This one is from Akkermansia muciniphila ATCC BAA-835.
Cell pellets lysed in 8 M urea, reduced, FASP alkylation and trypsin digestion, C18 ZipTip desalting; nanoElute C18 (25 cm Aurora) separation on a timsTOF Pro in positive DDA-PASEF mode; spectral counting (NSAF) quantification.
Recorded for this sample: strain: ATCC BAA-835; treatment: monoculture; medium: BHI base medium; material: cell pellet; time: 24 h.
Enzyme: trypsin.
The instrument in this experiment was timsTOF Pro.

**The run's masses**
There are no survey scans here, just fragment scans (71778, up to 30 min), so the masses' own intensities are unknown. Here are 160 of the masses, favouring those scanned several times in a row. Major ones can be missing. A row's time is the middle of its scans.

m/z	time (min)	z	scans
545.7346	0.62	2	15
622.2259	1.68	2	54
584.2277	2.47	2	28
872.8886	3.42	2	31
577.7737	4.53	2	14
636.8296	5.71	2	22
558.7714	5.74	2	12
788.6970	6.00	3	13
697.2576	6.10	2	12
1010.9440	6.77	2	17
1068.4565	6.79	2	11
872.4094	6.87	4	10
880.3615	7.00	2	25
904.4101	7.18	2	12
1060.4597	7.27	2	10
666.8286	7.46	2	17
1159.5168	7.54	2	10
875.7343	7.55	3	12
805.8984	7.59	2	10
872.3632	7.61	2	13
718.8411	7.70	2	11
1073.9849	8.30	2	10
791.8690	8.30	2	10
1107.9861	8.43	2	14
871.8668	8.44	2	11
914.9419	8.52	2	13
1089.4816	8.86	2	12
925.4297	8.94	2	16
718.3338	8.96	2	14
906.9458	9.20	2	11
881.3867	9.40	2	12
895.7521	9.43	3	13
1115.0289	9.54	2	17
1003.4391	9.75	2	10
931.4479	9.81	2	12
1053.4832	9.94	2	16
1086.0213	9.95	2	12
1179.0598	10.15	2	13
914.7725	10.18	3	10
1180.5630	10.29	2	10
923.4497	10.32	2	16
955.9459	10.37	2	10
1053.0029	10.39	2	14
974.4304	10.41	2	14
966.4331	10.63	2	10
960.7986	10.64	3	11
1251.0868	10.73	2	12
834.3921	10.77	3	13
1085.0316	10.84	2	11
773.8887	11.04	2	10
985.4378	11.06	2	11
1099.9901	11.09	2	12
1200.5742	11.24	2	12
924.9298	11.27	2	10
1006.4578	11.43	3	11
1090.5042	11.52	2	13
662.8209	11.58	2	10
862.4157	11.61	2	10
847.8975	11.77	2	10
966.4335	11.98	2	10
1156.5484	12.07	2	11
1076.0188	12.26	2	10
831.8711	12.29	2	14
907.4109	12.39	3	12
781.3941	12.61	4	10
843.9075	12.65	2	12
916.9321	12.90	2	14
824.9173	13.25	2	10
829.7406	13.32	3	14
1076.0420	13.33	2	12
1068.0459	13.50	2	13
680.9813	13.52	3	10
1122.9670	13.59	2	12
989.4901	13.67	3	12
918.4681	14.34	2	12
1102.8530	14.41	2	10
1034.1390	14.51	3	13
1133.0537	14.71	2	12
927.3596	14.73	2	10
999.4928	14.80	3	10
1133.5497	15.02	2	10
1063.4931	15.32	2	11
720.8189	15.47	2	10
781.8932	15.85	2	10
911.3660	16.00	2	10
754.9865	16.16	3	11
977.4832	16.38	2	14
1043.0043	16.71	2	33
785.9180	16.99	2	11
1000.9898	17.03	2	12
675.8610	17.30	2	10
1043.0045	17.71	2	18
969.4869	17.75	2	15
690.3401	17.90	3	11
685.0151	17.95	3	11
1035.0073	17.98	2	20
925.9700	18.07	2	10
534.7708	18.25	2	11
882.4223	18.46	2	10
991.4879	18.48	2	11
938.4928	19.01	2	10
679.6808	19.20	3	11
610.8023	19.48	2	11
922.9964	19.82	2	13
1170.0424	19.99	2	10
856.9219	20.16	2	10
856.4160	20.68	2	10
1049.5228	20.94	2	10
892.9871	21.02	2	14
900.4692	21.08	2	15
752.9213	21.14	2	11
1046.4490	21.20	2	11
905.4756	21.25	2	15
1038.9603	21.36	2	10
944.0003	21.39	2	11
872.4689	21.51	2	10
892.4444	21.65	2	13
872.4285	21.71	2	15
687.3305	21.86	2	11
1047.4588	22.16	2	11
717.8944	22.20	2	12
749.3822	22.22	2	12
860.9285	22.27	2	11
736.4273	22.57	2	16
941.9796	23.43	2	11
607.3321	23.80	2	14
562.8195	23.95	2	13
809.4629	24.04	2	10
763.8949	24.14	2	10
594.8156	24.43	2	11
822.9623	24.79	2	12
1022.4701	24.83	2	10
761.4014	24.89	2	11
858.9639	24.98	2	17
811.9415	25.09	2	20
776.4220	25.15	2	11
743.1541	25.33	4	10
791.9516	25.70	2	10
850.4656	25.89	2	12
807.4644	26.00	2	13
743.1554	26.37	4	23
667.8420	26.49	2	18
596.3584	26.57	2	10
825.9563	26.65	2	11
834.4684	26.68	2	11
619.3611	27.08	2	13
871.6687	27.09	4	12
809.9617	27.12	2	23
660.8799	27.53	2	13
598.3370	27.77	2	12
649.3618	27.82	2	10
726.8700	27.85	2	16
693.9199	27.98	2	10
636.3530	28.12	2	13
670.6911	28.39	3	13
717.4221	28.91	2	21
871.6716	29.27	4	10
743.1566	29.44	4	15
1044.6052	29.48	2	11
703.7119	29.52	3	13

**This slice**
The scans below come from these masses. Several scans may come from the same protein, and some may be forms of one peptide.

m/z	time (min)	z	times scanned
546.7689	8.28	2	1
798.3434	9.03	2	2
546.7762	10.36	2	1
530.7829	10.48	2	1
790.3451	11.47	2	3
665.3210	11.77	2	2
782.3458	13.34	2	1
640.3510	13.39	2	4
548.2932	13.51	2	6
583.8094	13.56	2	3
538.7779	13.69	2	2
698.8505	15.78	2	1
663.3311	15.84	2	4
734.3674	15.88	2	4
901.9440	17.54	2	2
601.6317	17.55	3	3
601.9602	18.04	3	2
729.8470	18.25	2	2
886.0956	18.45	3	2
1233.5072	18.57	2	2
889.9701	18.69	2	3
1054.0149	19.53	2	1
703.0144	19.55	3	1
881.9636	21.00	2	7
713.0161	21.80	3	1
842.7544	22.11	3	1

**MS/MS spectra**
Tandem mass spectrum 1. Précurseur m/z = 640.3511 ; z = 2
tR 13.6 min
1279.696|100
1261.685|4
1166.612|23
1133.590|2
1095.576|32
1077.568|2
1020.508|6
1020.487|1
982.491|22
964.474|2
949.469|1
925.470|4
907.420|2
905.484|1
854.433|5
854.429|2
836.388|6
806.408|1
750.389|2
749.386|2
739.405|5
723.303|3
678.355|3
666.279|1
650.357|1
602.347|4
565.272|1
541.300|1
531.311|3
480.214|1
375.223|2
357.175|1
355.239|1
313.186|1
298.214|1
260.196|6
Putative IDs:
  IAIGADHAGVDLK: 99%
From: Serine hydroxymethyltransferase (glyA, B2UM06)
Assigned peaks:
260.196: y2
298.214: b3
313.186: internal-AIGA
357.175: internal-IGAD
375.223: y3
531.311: y5
541.300: b6
602.347: y6
650.357: a7
678.355: b7
739.405: y7
749.386: b8
806.408: b9
854.433: y8
905.484: b10
925.470: y9
964.474: y10-H2O
982.491: y10
1020.508: b11
1077.568: y11-H2O
1095.576: y11
1133.590: b12
1166.612: y12
1279.696: parent

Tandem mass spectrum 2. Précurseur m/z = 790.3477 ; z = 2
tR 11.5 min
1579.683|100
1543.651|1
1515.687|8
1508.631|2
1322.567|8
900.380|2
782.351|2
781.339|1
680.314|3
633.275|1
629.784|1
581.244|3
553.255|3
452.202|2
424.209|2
Putative IDs:
  AWGHEVTDMGTM(+15.99)TK: 80%
  AWGHEVTDM(+15.99)GTMTK: 20%
From: Serine hydroxymethyltransferase (glyA, B2UM06)
Assigned peaks, assuming the first:
424.209: a4
452.202: b4
553.255: y5
581.244: b5
633.275: y11^2
680.314: b6
781.339: parent-H2O^2
900.380: y8
1322.567: y12
1508.631: y13
1579.683: parent

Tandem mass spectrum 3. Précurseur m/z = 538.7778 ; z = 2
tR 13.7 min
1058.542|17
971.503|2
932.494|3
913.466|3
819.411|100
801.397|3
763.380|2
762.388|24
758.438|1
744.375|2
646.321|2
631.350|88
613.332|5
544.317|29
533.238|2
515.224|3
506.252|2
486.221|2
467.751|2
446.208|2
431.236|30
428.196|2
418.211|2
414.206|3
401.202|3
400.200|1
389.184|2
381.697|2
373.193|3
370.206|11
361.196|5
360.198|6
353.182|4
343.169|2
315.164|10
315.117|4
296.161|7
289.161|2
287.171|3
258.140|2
Putative IDs:
  SGIGMSIAANR: 99%
From: Serine hydroxymethyltransferase (glyA, B2UM06)
Assigned peaks:
258.140: b3
287.171: a4
289.161: y2
315.164: b4
343.169: y3-NH3
360.198: y3
370.206: internal-IAAN
381.697: y7^2
389.184: internal-IGMS
401.202: y8-H2O^2
414.206: y4-NH3
418.211: a5
428.196: b5-H2O
431.236: y4
446.208: b5
515.224: b6-H2O
533.238: b6
544.317: y5
613.332: y6-H2O
631.350: y6
646.321: b7
744.375: y7-H2O
762.388: y7
801.397: y8-H2O
819.411: y8
932.494: y9
971.503: y10-H2O

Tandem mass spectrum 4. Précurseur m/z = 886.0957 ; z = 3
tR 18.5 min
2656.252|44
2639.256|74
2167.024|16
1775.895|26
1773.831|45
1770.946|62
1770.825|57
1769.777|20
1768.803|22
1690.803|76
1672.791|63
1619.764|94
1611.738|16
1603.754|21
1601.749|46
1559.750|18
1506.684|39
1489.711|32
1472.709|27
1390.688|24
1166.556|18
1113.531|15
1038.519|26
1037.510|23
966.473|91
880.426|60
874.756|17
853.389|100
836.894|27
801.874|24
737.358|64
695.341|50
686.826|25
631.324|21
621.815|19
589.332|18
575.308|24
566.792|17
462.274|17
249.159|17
Putative IDs:
  LYNVVHYGVSQETEAIDYDALEK: 90%
From: Serine hydroxymethyltransferase (glyA, B2UM06)
Assigned peaks:
249.159: a2
566.792: b10^2
575.308: y5
589.332: b5
621.815: b11-H2O^2
686.826: b12-NH3^2
695.341: b12^2
737.358: b13-NH3^2
801.874: b14-NH3^2
836.894: b15-H2O^2
853.389: y7
880.426: parent-NH3^3
966.473: y8
1037.510: y9
1038.519: y9 iso1
1166.556: y10
1472.709: b13-H2O
1506.684: y13-H2O
1601.749: b14-H2O
1611.738: y14
1619.764: b14
1672.791: b15-H2O
1690.803: b15
2167.024: y19

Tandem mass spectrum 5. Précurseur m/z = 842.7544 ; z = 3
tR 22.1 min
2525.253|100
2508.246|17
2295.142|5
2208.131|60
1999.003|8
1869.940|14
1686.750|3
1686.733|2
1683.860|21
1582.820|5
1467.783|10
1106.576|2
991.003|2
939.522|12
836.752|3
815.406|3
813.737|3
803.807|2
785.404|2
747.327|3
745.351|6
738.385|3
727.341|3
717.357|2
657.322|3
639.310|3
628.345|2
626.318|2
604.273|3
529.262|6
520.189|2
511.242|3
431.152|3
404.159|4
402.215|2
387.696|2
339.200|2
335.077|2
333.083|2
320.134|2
Putative IDs:
  SSGSPLQWTDPELAGLIQEEGRR: 90%
From: Serine hydroxymethyltransferase (glyA, B2UM06)
Assigned peaks:
339.200: internal-PLQ
387.696: y6^2
511.242: b6-H2O
529.262: b6
639.310: b7-H2O
657.322: b7
836.752: parent-H2O^3
991.003: y17-NH3^2
1467.783: y13
1582.820: y14
1683.860: y15
1869.940: y16
2208.131: y19
2295.142: y20

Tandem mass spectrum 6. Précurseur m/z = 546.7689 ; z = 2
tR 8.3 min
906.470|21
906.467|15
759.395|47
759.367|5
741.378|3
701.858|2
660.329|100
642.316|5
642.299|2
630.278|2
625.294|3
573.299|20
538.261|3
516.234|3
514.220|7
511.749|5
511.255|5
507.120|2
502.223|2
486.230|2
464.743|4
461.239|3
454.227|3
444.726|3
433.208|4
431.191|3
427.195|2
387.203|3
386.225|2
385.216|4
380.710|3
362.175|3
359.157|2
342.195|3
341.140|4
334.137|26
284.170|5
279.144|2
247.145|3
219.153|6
Putative IDs:
  ADFVSSTTHK: 99%
From: Serine hydroxymethyltransferase (glyA, B2UM06)
Assigned peaks:
247.145: internal-FV
284.170: y2
334.137: b3
385.216: y3
427.195: internal-STTH
433.208: b4
444.726: y8-H2O^2
502.223: b5-H2O
511.255: y9^2
538.261: parent-NH3^2
573.299: y5
642.316: y6-H2O
660.329: y6
741.378: y7-H2O
759.395: y7
906.467: y8

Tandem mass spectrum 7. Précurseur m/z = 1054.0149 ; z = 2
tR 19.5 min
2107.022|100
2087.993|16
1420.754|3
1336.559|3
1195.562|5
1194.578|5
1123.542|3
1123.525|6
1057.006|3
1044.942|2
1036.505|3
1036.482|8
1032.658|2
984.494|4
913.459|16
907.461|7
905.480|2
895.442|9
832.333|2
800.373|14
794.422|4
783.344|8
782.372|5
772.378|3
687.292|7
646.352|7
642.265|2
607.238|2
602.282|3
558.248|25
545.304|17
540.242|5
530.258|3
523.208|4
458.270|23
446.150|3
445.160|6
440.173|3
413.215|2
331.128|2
Putative IDs:
  ESNNIELIASENFTSPSVR: 99%
From: Serine hydroxymethyltransferase (glyA, B2UM06)
Assigned peaks:
331.128: b3
445.160: b4
458.270: y4
530.258: a5
540.242: b5-H2O
545.304: y5
558.248: b5
646.352: y6
687.292: b6
772.378: a7
782.372: b7-H2O
783.344: b7-NH3
800.373: b7
895.442: b8-H2O
907.461: y8
913.459: b8
984.494: b9
1036.505: y9
1123.542: y10
1194.578: y11
1420.754: y13
2107.022: parent

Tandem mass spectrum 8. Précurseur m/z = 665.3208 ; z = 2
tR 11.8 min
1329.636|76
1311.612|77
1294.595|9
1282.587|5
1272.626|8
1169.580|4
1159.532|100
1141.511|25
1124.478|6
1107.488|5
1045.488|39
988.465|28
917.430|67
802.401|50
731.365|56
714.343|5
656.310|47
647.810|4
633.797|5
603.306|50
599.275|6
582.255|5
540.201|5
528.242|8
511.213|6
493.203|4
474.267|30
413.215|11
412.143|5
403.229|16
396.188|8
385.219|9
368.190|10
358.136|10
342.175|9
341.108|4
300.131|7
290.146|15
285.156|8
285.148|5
Putative IDs:
  GINGADAQEALDR: 99%
From: Serine hydroxymethyltransferase (glyA, B2UM06)
Assigned peaks:
285.156: b3
290.146: y2
342.175: b4
358.136: internal-NGAD
385.219: y3-H2O
396.188: b5-NH3
403.229: y3
413.215: b5
474.267: y4
511.213: b6-NH3
528.242: b6
582.255: b7-NH3
599.275: b7
603.306: y5
656.310: parent-H2O^2
714.343: y6-NH3
731.365: y6
802.401: y7
917.430: y8
988.465: y9
1045.488: y10
1141.511: y11-H2O
1159.532: y11
1272.626: y12
1329.636: parent

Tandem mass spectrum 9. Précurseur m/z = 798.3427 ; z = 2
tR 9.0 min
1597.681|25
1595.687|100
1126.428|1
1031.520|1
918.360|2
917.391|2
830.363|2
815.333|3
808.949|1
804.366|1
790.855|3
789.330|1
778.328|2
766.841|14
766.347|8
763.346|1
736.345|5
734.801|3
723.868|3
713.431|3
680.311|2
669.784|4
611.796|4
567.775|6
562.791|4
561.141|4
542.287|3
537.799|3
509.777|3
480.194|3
Putative IDs:
  AWGHEVTDM(+15.99)GTM(+15.99)TK: 60%
  none of these: 40%
From: Serine hydroxymethyltransferase (glyA, B2UM06), if the peptide is right
Assigned peaks:
669.784: y12^2
680.311: b6
763.346: b7-H2O
766.347: parent-CH4SO^2
789.330: parent-H2O^2
815.333: y7
1595.687: parent

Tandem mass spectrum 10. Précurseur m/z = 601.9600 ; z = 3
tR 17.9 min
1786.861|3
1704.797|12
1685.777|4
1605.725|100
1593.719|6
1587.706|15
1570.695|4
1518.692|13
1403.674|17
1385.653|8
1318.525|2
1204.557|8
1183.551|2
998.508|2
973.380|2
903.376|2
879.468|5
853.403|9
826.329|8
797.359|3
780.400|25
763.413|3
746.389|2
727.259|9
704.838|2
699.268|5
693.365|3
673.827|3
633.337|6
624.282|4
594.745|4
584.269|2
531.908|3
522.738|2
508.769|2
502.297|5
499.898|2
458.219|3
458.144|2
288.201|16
Putative IDs:
  VVSN(+0.98)GTDNHVFMVDLR: 95%
From: Serine hydroxymethyltransferase (glyA, B2UM06)
Assigned peaks:
288.201: y2
458.219: b5
502.297: y4
508.769: y8^2
633.337: y5
673.827: y11^2
780.400: y6
879.468: y7
998.508: y8-H2O
1385.653: y12-H2O
1403.674: y12
1518.692: y13
1587.706: y14-H2O
1605.725: y14
1704.797: y15

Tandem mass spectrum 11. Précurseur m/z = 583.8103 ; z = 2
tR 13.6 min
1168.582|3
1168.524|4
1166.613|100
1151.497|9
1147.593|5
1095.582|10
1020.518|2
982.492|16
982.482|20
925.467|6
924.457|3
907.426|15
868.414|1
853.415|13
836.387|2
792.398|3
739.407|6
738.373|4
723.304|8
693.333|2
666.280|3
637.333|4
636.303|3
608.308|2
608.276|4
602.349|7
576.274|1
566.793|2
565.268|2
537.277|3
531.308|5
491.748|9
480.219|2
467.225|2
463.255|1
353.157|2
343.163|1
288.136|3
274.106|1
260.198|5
Against scan 1, the neutral mass is about 113.08 Da lighter. Recurring here: that scan's y2, y5, y6, y7, y9, y10 and y11. Shifted by that mass: that scan's b7 to 565.268 (b6 here), b8 to 636.303 (b7 here), b9 to 693.333 (b8 here), b10 to 792.398 (b9 here), b11 to 907.426 (b10 here).
Putative IDs:
  AIGADHAGVDLK: 99%
From: Serine hydroxymethyltransferase (glyA, B2UM06)
Assigned peaks:
260.198: y2
491.748: y10^2
531.308: y5
537.277: a6
565.268: b6
602.349: y6
608.308: a7
636.303: b7
693.333: b8
739.407: y7
792.398: b9
907.426: b10
925.467: y9
982.492: y10
1020.518: b11
1095.582: y11
1166.613: parent

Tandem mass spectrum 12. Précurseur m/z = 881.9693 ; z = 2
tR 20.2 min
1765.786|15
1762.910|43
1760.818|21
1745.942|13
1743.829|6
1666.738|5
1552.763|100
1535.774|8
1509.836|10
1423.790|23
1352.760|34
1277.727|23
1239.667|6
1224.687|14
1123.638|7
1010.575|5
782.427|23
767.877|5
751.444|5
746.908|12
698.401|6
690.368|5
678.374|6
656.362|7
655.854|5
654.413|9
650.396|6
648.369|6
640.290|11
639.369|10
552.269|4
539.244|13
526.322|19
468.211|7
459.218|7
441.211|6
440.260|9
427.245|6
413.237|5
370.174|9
Putative IDs:
  LALEVKPQMITAGASAY: 99%
From: Serine hydroxymethyltransferase (glyA, B2UM06)
Assigned peaks:
413.237: internal-ALEV
427.245: b4
440.260: b8^2
468.211: y5
526.322: b5
539.244: y6
639.369: b12-H2O^2
640.290: y7
648.369: b12^2
654.413: b6
746.908: b15-H2O^2
782.427: b16-H2O^2
1010.575: b9
1123.638: b10
1224.687: b11
1277.727: b12-H2O
1352.760: b13
1423.790: b14

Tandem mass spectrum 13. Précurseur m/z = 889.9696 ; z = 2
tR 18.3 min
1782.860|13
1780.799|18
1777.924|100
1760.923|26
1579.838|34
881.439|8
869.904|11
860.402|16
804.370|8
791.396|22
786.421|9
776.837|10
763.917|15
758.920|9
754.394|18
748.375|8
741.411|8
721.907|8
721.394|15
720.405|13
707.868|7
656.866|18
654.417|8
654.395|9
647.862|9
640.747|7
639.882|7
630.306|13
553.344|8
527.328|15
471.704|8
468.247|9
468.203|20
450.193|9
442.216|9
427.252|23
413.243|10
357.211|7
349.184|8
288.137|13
Against scan 12, this peptide measures about 16.00 Da heavier. Recurring here: that scan's b4, b6 and y5.
Putative IDs:
  LALEVKPQM(+15.99)ITAGASAY: 75%
  none of these: 25%
From: Serine hydroxymethyltransferase (glyA, B2UM06), if the peptide is right
Assigned peaks:
357.211: internal-EVK
427.252: b4
450.193: y5-H2O
468.203: y5
647.862: b12-NH3^2
654.417: b6
720.405: b14^2
763.917: b15^2
1579.838: b16-H2O

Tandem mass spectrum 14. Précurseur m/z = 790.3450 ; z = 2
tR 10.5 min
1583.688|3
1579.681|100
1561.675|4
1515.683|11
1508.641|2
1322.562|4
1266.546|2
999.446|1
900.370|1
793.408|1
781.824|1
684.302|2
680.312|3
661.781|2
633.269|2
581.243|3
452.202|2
Putative IDs:
  AWGHEVTDM(+15.99)GTMTK: 55%
  AWGHEVTDMGTM(+15.99)TK: 40%
From: Serine hydroxymethyltransferase (glyA, B2UM06)
Assigned peaks, assuming the first:
452.202: b4
581.243: b5
633.269: y11^2
661.781: y12^2
680.312: b6
684.302: y6
781.824: parent-NH3^2
900.370: y8
999.446: y9
1322.562: y12
1508.641: y13
1579.681: parent

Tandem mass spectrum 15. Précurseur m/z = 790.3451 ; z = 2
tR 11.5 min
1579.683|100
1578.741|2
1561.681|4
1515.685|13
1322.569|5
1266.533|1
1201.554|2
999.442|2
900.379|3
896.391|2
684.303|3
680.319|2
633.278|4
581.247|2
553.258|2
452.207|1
Putative IDs:
  AWGHEVTDMGTM(+15.99)TK: 80%
  AWGHEVTDM(+15.99)GTMTK: 15%
From: Serine hydroxymethyltransferase (glyA, B2UM06)
Assigned peaks, assuming the first:
452.207: b4
553.258: y5
581.247: b5
633.278: y11^2
680.319: b6
684.303: y6
896.391: b8
900.379: y8
999.442: y9
1201.554: y11-CH4SO
1322.569: y12
1579.683: parent

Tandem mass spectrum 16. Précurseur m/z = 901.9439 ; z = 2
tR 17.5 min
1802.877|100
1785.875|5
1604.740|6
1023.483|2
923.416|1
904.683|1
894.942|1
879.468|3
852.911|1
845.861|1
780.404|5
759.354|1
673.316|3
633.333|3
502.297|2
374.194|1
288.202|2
Relative to scan 10, this peptide measures about 0.98 Da lighter. Recurring here: scan 10's y2, y4, y5, y6 and y7. Moved by the same mass: scan 10's y14 to 1604.740.
Putative IDs:
  VVSNGTDNHVFMVDLR: 99%
From: Serine hydroxymethyltransferase (glyA, B2UM06)
Assigned peaks:
288.202: y2
502.297: y4
633.333: y5
673.316: b7
759.354: y13^2
780.404: y6
879.468: y7
1023.483: b10
1604.740: y14
1802.877: parent

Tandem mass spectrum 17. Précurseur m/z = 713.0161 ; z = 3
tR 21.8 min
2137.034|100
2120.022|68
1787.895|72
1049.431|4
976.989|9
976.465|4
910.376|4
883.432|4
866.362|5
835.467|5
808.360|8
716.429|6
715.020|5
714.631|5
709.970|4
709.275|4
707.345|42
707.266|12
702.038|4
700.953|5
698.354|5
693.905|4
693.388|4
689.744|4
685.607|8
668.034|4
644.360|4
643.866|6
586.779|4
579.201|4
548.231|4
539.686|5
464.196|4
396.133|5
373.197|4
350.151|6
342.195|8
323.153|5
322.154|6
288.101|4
Putative IDs:
  WYGGC(+57.02)EVVDKVEQLAIDR: 60%
  none of these: 40%
From: Serine hydroxymethyltransferase (glyA, B2UM06), if the peptide is right
Assigned peaks:
322.154: a2
350.151: b2
464.196: b4
707.345: parent-NH3^3
1787.895: y16
2137.034: parent

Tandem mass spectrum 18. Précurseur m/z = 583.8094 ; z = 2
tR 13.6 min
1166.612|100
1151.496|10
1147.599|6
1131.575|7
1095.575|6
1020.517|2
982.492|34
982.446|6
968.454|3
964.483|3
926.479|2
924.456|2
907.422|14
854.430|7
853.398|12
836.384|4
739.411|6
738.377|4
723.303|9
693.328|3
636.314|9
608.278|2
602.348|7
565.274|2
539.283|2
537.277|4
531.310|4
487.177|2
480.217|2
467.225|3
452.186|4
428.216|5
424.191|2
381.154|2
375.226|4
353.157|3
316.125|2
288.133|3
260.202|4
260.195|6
Same precursor as scan 11 and at about the same time. Shared peaks include that scan's b10, b11, y2, y5, y6, y7, y10 and y11.
Putative IDs:
  AIGADHAGVDLK: 99%
From: Serine hydroxymethyltransferase (glyA, B2UM06)
Assigned peaks:
260.195: y2
375.226: y3
428.216: b5
531.310: y5
537.277: a6
539.283: y11-H2O^2
565.274: b6
602.348: y6
636.314: b7
693.328: b8
739.411: y7
854.430: y8
907.422: b10
964.483: y10-H2O
982.492: y10
1020.517: b11
1095.575: y11
1166.612: parent

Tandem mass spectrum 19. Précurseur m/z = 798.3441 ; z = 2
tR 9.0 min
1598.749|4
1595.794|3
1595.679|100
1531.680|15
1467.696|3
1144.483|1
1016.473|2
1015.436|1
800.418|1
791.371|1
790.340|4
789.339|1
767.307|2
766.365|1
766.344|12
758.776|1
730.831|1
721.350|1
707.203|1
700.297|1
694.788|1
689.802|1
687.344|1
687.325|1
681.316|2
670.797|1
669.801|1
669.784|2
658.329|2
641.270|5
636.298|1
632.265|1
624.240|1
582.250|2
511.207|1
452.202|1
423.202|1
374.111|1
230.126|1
Putative IDs:
  AWGHEVTDM(+15.99)GTM(+15.99)TK: 90%
From: Serine hydroxymethyltransferase (glyA, B2UM06)
Assigned peaks:
230.126: a2
452.202: b4
632.265: y11-H2O^2
636.298: y6-CH4SO
641.270: y11^2
669.784: y12^2
700.297: y6
766.344: parent-CH4SO^2
789.339: parent-H2O^2
1015.436: y9
1144.483: y10
1595.679: parent

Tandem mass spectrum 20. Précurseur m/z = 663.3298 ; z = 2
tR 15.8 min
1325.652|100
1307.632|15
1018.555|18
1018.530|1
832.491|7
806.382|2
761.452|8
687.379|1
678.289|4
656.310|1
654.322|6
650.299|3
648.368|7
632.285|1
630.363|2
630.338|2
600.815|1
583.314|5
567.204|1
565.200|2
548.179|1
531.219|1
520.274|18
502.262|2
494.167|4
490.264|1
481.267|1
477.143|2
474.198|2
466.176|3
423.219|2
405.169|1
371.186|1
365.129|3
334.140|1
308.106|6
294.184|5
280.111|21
Putative IDs:
  C(+57.02)FGEALKPEFK: 99%
From: Serine hydroxymethyltransferase (glyA, B2UM06)
Assigned peaks:
280.111: a2
294.184: y2
308.106: b2
334.140: internal-FGE
365.129: b3
423.219: y3
466.176: a4
481.267: y8^2
494.167: b4
502.262: y4-H2O
520.274: y4
565.200: b5
583.314: y10^2
630.363: y5-H2O
648.368: y5
654.322: parent-H2O^2
678.289: b6
761.452: y6
806.382: b7
832.491: y7
1018.555: y9
1325.652: parent

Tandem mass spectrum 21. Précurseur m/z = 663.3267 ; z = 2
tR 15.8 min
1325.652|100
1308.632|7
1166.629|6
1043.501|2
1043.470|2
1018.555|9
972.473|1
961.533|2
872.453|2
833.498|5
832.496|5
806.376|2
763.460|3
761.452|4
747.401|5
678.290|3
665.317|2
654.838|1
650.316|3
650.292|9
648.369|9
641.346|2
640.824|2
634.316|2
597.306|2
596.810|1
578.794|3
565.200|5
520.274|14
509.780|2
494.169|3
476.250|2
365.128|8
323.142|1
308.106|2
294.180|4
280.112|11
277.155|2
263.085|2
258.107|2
The same precursor as scan 20 and at about the same time. Recurring here: that scan's b6, b7, y2, y4, y5, y6, y7 and y9.
Putative IDs:
  C(+57.02)FGEALKPEFK: 99%
From: Serine hydroxymethyltransferase (glyA, B2UM06)
Assigned peaks:
258.107: internal-GEA
277.155: y2-NH3
280.112: a2
294.180: y2
308.106: b2
365.128: b3
494.169: b4
509.780: y9^2
520.274: y4
565.200: b5
648.369: y5
650.292: a6
678.290: b6
761.452: y6
806.376: b7
832.496: y7
833.498: y7 iso1
961.533: y8
1018.555: y9
1325.652: parent

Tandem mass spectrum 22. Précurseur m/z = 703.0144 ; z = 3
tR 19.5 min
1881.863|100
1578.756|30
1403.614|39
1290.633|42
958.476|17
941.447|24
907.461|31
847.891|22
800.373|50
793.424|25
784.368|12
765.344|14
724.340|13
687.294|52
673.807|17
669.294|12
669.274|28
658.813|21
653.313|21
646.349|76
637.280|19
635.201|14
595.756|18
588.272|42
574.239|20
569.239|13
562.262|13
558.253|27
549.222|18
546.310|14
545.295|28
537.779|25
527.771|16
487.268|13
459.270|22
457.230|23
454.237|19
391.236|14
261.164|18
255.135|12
The same neutral mass as scan 7, in a different charge state and at about the same time. Recurring here: scan 7's b5, b6, b7, y5, y6 and y8.
Putative IDs:
  ESNNIELIASENFTSPSVR: 90%
From: Serine hydroxymethyltransferase (glyA, B2UM06)
Assigned peaks:
454.237: y8^2
545.295: y5
558.253: b5
562.262: y10^2
646.349: y6
669.294: b6-H2O
687.294: b6
793.424: y7
800.373: b7
907.461: y8
1290.633: y12-NH3
Another precursor seems to contribute: LITSDYVSVGDFEGHPMLK [z=3] - y3 391.236, y8 958.476, y14 1578.756, y17 1881.863

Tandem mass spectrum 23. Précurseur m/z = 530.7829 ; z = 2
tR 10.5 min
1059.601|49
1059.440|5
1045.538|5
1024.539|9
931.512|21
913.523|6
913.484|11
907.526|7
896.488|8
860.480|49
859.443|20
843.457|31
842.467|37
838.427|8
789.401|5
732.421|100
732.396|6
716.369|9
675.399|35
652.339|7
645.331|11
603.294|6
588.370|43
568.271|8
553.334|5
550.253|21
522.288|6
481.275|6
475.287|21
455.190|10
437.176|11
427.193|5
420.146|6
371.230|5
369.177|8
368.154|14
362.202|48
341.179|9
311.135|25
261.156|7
Putative IDs:
  EAQGSLLTNK: 99%
From: Serine hydroxymethyltransferase (glyA, B2UM06)
Assigned peaks:
261.156: y2
311.135: b3-H2O
362.202: y3
368.154: b4-H2O
371.230: internal-GSLL
455.190: b5-H2O
475.287: y4
568.271: b6-H2O
588.370: y5
675.399: y6
732.421: y7
842.467: y8-H2O
843.457: y8-NH3
860.480: y8
931.512: y9

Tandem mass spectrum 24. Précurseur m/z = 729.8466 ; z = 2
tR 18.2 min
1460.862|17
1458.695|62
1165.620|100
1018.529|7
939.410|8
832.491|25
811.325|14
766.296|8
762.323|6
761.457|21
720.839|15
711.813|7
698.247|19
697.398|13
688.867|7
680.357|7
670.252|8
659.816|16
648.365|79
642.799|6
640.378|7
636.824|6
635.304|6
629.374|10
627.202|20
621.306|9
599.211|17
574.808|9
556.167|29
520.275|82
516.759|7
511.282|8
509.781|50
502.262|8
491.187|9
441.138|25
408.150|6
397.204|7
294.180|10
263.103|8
Against scan 20, the neutral mass is about 133.03 Da heavier. Recurring here: scan 20's y2, y4, y5, y6 and y7. Shifted by that mass: that scan's b2 to 441.138 (b4 here), b4 to 627.202 (b6 here), b5 to 698.247 (b7 here), b6 to 811.325 (b8 here), b7 to 939.410 (b9 here).
Putative IDs:
  AAC(+47.98)FGEALKPEFK: 85%
  none of these: 15%
From: Serine hydroxymethyltransferase (glyA, B2UM06)
Assigned peaks:
294.180: y2
441.138: b4
502.262: y4-H2O
509.781: y9^2
520.275: y4
574.808: y10-NH3^2
599.211: a6
627.202: b6
648.365: y5
670.252: a7
698.247: b7
720.839: parent-H2O^2
761.457: y6
811.325: b8
832.491: y7
939.410: b9
1165.620: y10
1458.695: parent

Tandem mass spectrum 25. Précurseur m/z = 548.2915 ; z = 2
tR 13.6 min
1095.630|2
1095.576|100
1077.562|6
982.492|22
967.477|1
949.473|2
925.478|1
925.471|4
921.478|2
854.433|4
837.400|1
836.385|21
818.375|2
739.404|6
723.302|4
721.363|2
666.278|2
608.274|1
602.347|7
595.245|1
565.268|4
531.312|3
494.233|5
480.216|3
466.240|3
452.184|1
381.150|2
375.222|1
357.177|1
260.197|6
Compared with scan 18, this peptide measures about 71.04 Da lighter. Shared peaks include that scan's y2, y3, y5, y6, y7, y8 and y10. Shifted by that mass: scan 18's b5 to 357.177 (b4 here), b6 to 494.233 (b5 here), b7 to 565.268 (b6 here), b10 to 836.385 (b9 here), b11 to 949.473 (b10 here).
Putative IDs:
  IGADHAGVDLK: 99%
From: Serine hydroxymethyltransferase (glyA, B2UM06)
Assigned peaks:
260.197: y2
357.177: b4
375.222: y3
381.150: internal-GADH
466.240: b10-H2O^2
494.233: b5
531.312: y5
565.268: b6
602.347: y6
721.363: b8
739.404: y7
818.375: b9-H2O
836.385: b9
837.400: y8-NH3
854.433: y8
921.478: a10
925.471: y9
949.473: b10
982.492: y10
1095.576: parent

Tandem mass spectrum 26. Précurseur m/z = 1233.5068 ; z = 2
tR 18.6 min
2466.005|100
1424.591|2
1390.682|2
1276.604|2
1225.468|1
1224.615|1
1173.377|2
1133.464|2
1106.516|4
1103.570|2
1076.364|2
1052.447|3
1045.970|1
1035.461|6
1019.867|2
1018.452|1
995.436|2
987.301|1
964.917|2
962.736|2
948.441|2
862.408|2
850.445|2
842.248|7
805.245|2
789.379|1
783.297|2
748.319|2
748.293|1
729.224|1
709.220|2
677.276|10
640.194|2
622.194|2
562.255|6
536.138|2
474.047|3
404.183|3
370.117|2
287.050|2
Putative IDs:
  NSC(+57.02)DYSDYANAVASSIADGTNDR: 99%
From: Serine hydroxymethyltransferase (glyA, B2UM06)
Assigned peaks:
404.183: y3
562.255: y5
622.194: b5-H2O
640.194: b5
677.276: y6
709.220: b6-H2O
748.319: y7
842.248: b7
948.441: y9
987.301: b8-H2O
995.436: y19^2
1018.452: y10-NH3
1035.461: y10
1076.364: b9
1106.516: y11
1173.377: b10-NH3
1276.604: y13
1390.682: y14
2466.005: parent

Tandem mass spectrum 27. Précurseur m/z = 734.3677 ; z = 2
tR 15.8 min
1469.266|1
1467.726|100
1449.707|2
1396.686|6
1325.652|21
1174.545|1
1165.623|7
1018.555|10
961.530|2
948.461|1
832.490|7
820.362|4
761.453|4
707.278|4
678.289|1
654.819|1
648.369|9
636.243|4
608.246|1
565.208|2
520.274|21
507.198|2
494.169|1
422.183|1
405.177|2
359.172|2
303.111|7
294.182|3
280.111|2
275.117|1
Relative to scan 24, this peptide measures about 9.04 Da heavier. Shared peaks include that scan's y2, y4, y5, y6, y7 and y10. Moved by the same mass: scan 24's b6 to 636.243, b7 to 707.278, b8 to 820.362, b9 to 948.461.
Putative IDs:
  AAC(+57.02)FGEALKPEFK: 99%
From: Serine hydroxymethyltransferase (glyA, B2UM06)
Assigned peaks:
275.117: a3
294.182: y2
303.111: b3
405.177: internal-FGEA
494.169: internal-C(+57.02)FGE
507.198: b5
520.274: y4
608.246: a6
636.243: b6
648.369: y5
654.819: y11-NH3^2
707.278: b7
761.453: y6
820.362: b8
832.490: y7
948.461: b9
961.530: y8
1018.555: y9
1165.623: y10
1174.545: b11
1325.652: y11
1396.686: y12
1467.726: parent

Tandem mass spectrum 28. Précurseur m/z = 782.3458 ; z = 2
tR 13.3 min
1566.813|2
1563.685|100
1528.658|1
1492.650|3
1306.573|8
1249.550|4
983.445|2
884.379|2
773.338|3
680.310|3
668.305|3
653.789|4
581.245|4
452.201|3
Relative to scan 19, this peptide measures about 32.00 Da lighter. The peaks in common include that scan's b4. Shifted by that mass, divided by the ion's charge: scan 19's y6 to 668.305, y9 to 983.445, y12^2 to 653.789.
Putative IDs:
  AWGHEVTDMGTMTK: 99%
From: Serine hydroxymethyltransferase (glyA, B2UM06)
Assigned peaks:
452.201: b4
581.245: b5
653.789: y12^2
668.305: y6
680.310: b6
773.338: parent-H2O^2
884.379: y8
983.445: y9
1249.550: y11
1306.573: y12
1492.650: y13
1563.685: parent

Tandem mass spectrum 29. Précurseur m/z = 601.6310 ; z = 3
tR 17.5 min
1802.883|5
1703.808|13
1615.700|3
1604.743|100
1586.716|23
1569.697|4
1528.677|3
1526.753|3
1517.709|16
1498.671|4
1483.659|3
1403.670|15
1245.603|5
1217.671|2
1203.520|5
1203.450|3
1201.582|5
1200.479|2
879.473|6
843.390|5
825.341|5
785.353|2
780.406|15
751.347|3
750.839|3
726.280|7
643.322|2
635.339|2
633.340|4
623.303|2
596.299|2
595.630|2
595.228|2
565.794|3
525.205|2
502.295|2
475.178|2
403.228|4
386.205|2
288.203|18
The same neutral mass as scan 16, in a different charge state and at about the same time. The peaks in common include scan 16's y2, y4, y5, y6, y7 and y14.
Putative IDs:
  VVSNGTDNHVFMVDLR: 99%
From: Serine hydroxymethyltransferase (glyA, B2UM06)
Assigned peaks:
288.203: y2
386.205: y3-NH3
403.228: y3
502.295: y4
565.794: y9^2
595.630: parent-H2O^3
623.303: y10^2
633.340: y5
750.839: y13-NH3^2
751.347: y13-NH3^2 iso1
780.406: y6
879.473: y7
1245.603: y10
1403.670: y12
1498.671: b14-NH3
1517.709: y13
1586.716: y14-H2O
1604.743: y14
1703.808: y15
1802.883: parent

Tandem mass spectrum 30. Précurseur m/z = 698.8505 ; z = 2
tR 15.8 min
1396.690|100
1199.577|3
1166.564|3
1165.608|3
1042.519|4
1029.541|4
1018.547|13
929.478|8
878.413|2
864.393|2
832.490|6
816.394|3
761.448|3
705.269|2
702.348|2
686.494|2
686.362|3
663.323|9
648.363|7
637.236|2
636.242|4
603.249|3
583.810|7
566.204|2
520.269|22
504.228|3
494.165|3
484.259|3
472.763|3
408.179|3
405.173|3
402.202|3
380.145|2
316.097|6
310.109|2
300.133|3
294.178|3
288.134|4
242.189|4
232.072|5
Relative to scan 27, the neutral mass is about 71.03 Da lighter. The peaks in common include scan 27's y2, y4, y5, y6, y7, y9 and y10. Shifted by that mass: scan 27's b3 to 232.072 (b2 here), b7 to 636.242 (b6 here).
Putative IDs:
  AC(+57.02)FGEALKPEFK: 99%
From: Serine hydroxymethyltransferase (glyA, B2UM06)
Assigned peaks:
232.072: b2
294.178: y2
405.173: internal-FGEA
494.165: internal-C(+57.02)FGE
520.269: y4
636.242: b6
648.363: y5
663.323: y11^2
761.448: y6
832.490: y7
1018.547: y9
1165.608: y10

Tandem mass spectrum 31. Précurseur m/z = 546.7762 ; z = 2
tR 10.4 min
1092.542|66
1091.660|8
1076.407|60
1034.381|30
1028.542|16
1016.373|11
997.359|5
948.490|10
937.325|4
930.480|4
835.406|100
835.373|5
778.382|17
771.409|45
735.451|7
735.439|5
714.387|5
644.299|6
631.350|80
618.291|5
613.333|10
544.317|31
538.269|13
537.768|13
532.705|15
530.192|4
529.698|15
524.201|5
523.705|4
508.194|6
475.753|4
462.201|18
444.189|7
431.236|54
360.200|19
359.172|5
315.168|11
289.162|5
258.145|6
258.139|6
Against scan 3, this peptide measures about 16.00 Da heavier. Shared peaks include scan 3's b3, b4, y2, y3, y4, y5 and y6. Moved by the same mass: that scan's b5 to 462.201, y7 to 778.382, y8 to 835.406, y9 to 948.490.
Putative IDs:
  SGIGM(+15.99)SIAANR: 99%
From: Serine hydroxymethyltransferase (glyA, B2UM06)
Assigned peaks:
258.145: b3
289.162: y2
315.168: b4
360.200: y3
431.236: y4
444.189: b5-H2O
462.201: b5
537.768: parent-H2O^2
538.269: parent-NH3^2
544.317: y5
613.333: y6-H2O
631.350: y6
644.299: b7-H2O
714.387: y7-CH4SO
771.409: y8-CH4SO
778.382: y7
835.406: y8
930.480: y9-H2O
948.490: y9
1092.542: parent

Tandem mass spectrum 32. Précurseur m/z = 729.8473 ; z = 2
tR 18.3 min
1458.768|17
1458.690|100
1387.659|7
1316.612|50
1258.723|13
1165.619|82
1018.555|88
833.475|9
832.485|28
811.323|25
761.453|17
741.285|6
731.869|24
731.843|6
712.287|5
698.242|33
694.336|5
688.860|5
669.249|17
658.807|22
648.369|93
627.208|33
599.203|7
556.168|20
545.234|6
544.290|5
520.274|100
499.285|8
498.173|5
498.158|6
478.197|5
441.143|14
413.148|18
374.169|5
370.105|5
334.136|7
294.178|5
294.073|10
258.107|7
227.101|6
Same precursor as scan 24 and at about the same time. The peaks in common include that scan's b7, b8, y2, y4, y5, y6, y7 and y10.
Putative IDs:
  AAC(+47.98)FGEALKPEFK: 90%
From: Serine hydroxymethyltransferase (glyA, B2UM06)
Assigned peaks:
227.101: internal-PE
258.107: internal-GEA
294.073: b3
294.178: y2
334.136: internal-FGE
370.105: internal-AC(+47.98)F
374.169: internal-PEF
413.148: a4
441.143: b4
498.173: b5
520.274: y4
627.208: b6
648.369: y5
658.807: y11^2
694.336: y12^2
698.242: b7
761.453: y6
811.323: b8
832.485: y7
1018.555: y9
1165.619: y10
1316.612: y11
1387.659: y12
1458.690: parent

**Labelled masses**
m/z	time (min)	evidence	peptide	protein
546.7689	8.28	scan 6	ADFVSSTTHK	glyA
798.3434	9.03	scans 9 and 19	AWGHEVTDM(+15.99)GTM(+15.99)TK	glyA
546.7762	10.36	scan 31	SGIGM(+15.99)SIAANR	glyA
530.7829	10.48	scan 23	EAQGSLLTNK	glyA
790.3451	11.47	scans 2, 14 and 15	AWGHEVTDMGTM(+15.99)TK (site uncertain)	glyA
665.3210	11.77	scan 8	GINGADAQEALDR	glyA
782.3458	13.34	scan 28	AWGHEVTDMGTMTK	glyA
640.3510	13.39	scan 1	IAIGADHAGVDLK	glyA
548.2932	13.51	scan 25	IGADHAGVDLK	glyA
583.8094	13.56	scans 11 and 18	AIGADHAGVDLK	glyA
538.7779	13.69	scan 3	SGIGMSIAANR	glyA
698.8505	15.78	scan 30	AC(+57.02)FGEALKPEFK	glyA
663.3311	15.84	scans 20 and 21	C(+57.02)FGEALKPEFK	glyA
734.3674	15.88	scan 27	AAC(+57.02)FGEALKPEFK	glyA
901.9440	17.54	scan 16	VVSNGTDNHVFMVDLR	glyA
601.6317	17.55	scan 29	VVSNGTDNHVFMVDLR	glyA
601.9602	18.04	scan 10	VVSN(+0.98)GTDNHVFMVDLR	glyA
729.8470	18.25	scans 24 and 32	AAC(+47.98)FGEALKPEFK	glyA
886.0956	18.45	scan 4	LYNVVHYGVSQETEAIDYDALEK	glyA
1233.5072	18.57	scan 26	NSC(+57.02)DYSDYANAVASSIADGTNDR	glyA
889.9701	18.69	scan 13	LALEVKPQM(+15.99)ITAGASAY (uncertain)	glyA, if the peptide is right
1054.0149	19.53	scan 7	ESNNIELIASENFTSPSVR	glyA
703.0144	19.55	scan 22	ESNNIELIASENFTSPSVR	glyA
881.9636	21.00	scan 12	LALEVKPQMITAGASAY	glyA
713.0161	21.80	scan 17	WYGGC(+57.02)EVVDKVEQLAIDR (uncertain)	glyA, if the peptide is right
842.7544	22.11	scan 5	SSGSPLQWTDPELAGLIQEEGRR	glyA

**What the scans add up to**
- Scans 1, 2, 3, 4, 5, 6, 7, 8, 10, 11, 12, 14, 15, 16, 18, 19, 20, 21, 22, 23, 24, 25, 26, 27, 28, 29, 30, 31 and 32: 17 peptides of Serine hydroxymethyltransferase (glyA, B2UM06). These scans cover residues 11-23, 32-68, 75-85, 148-199, 284-323, 366-375, 416-428, 452-467 and 470-482 of its 566 residues. Scans 9, 13 and 17 may belong here too.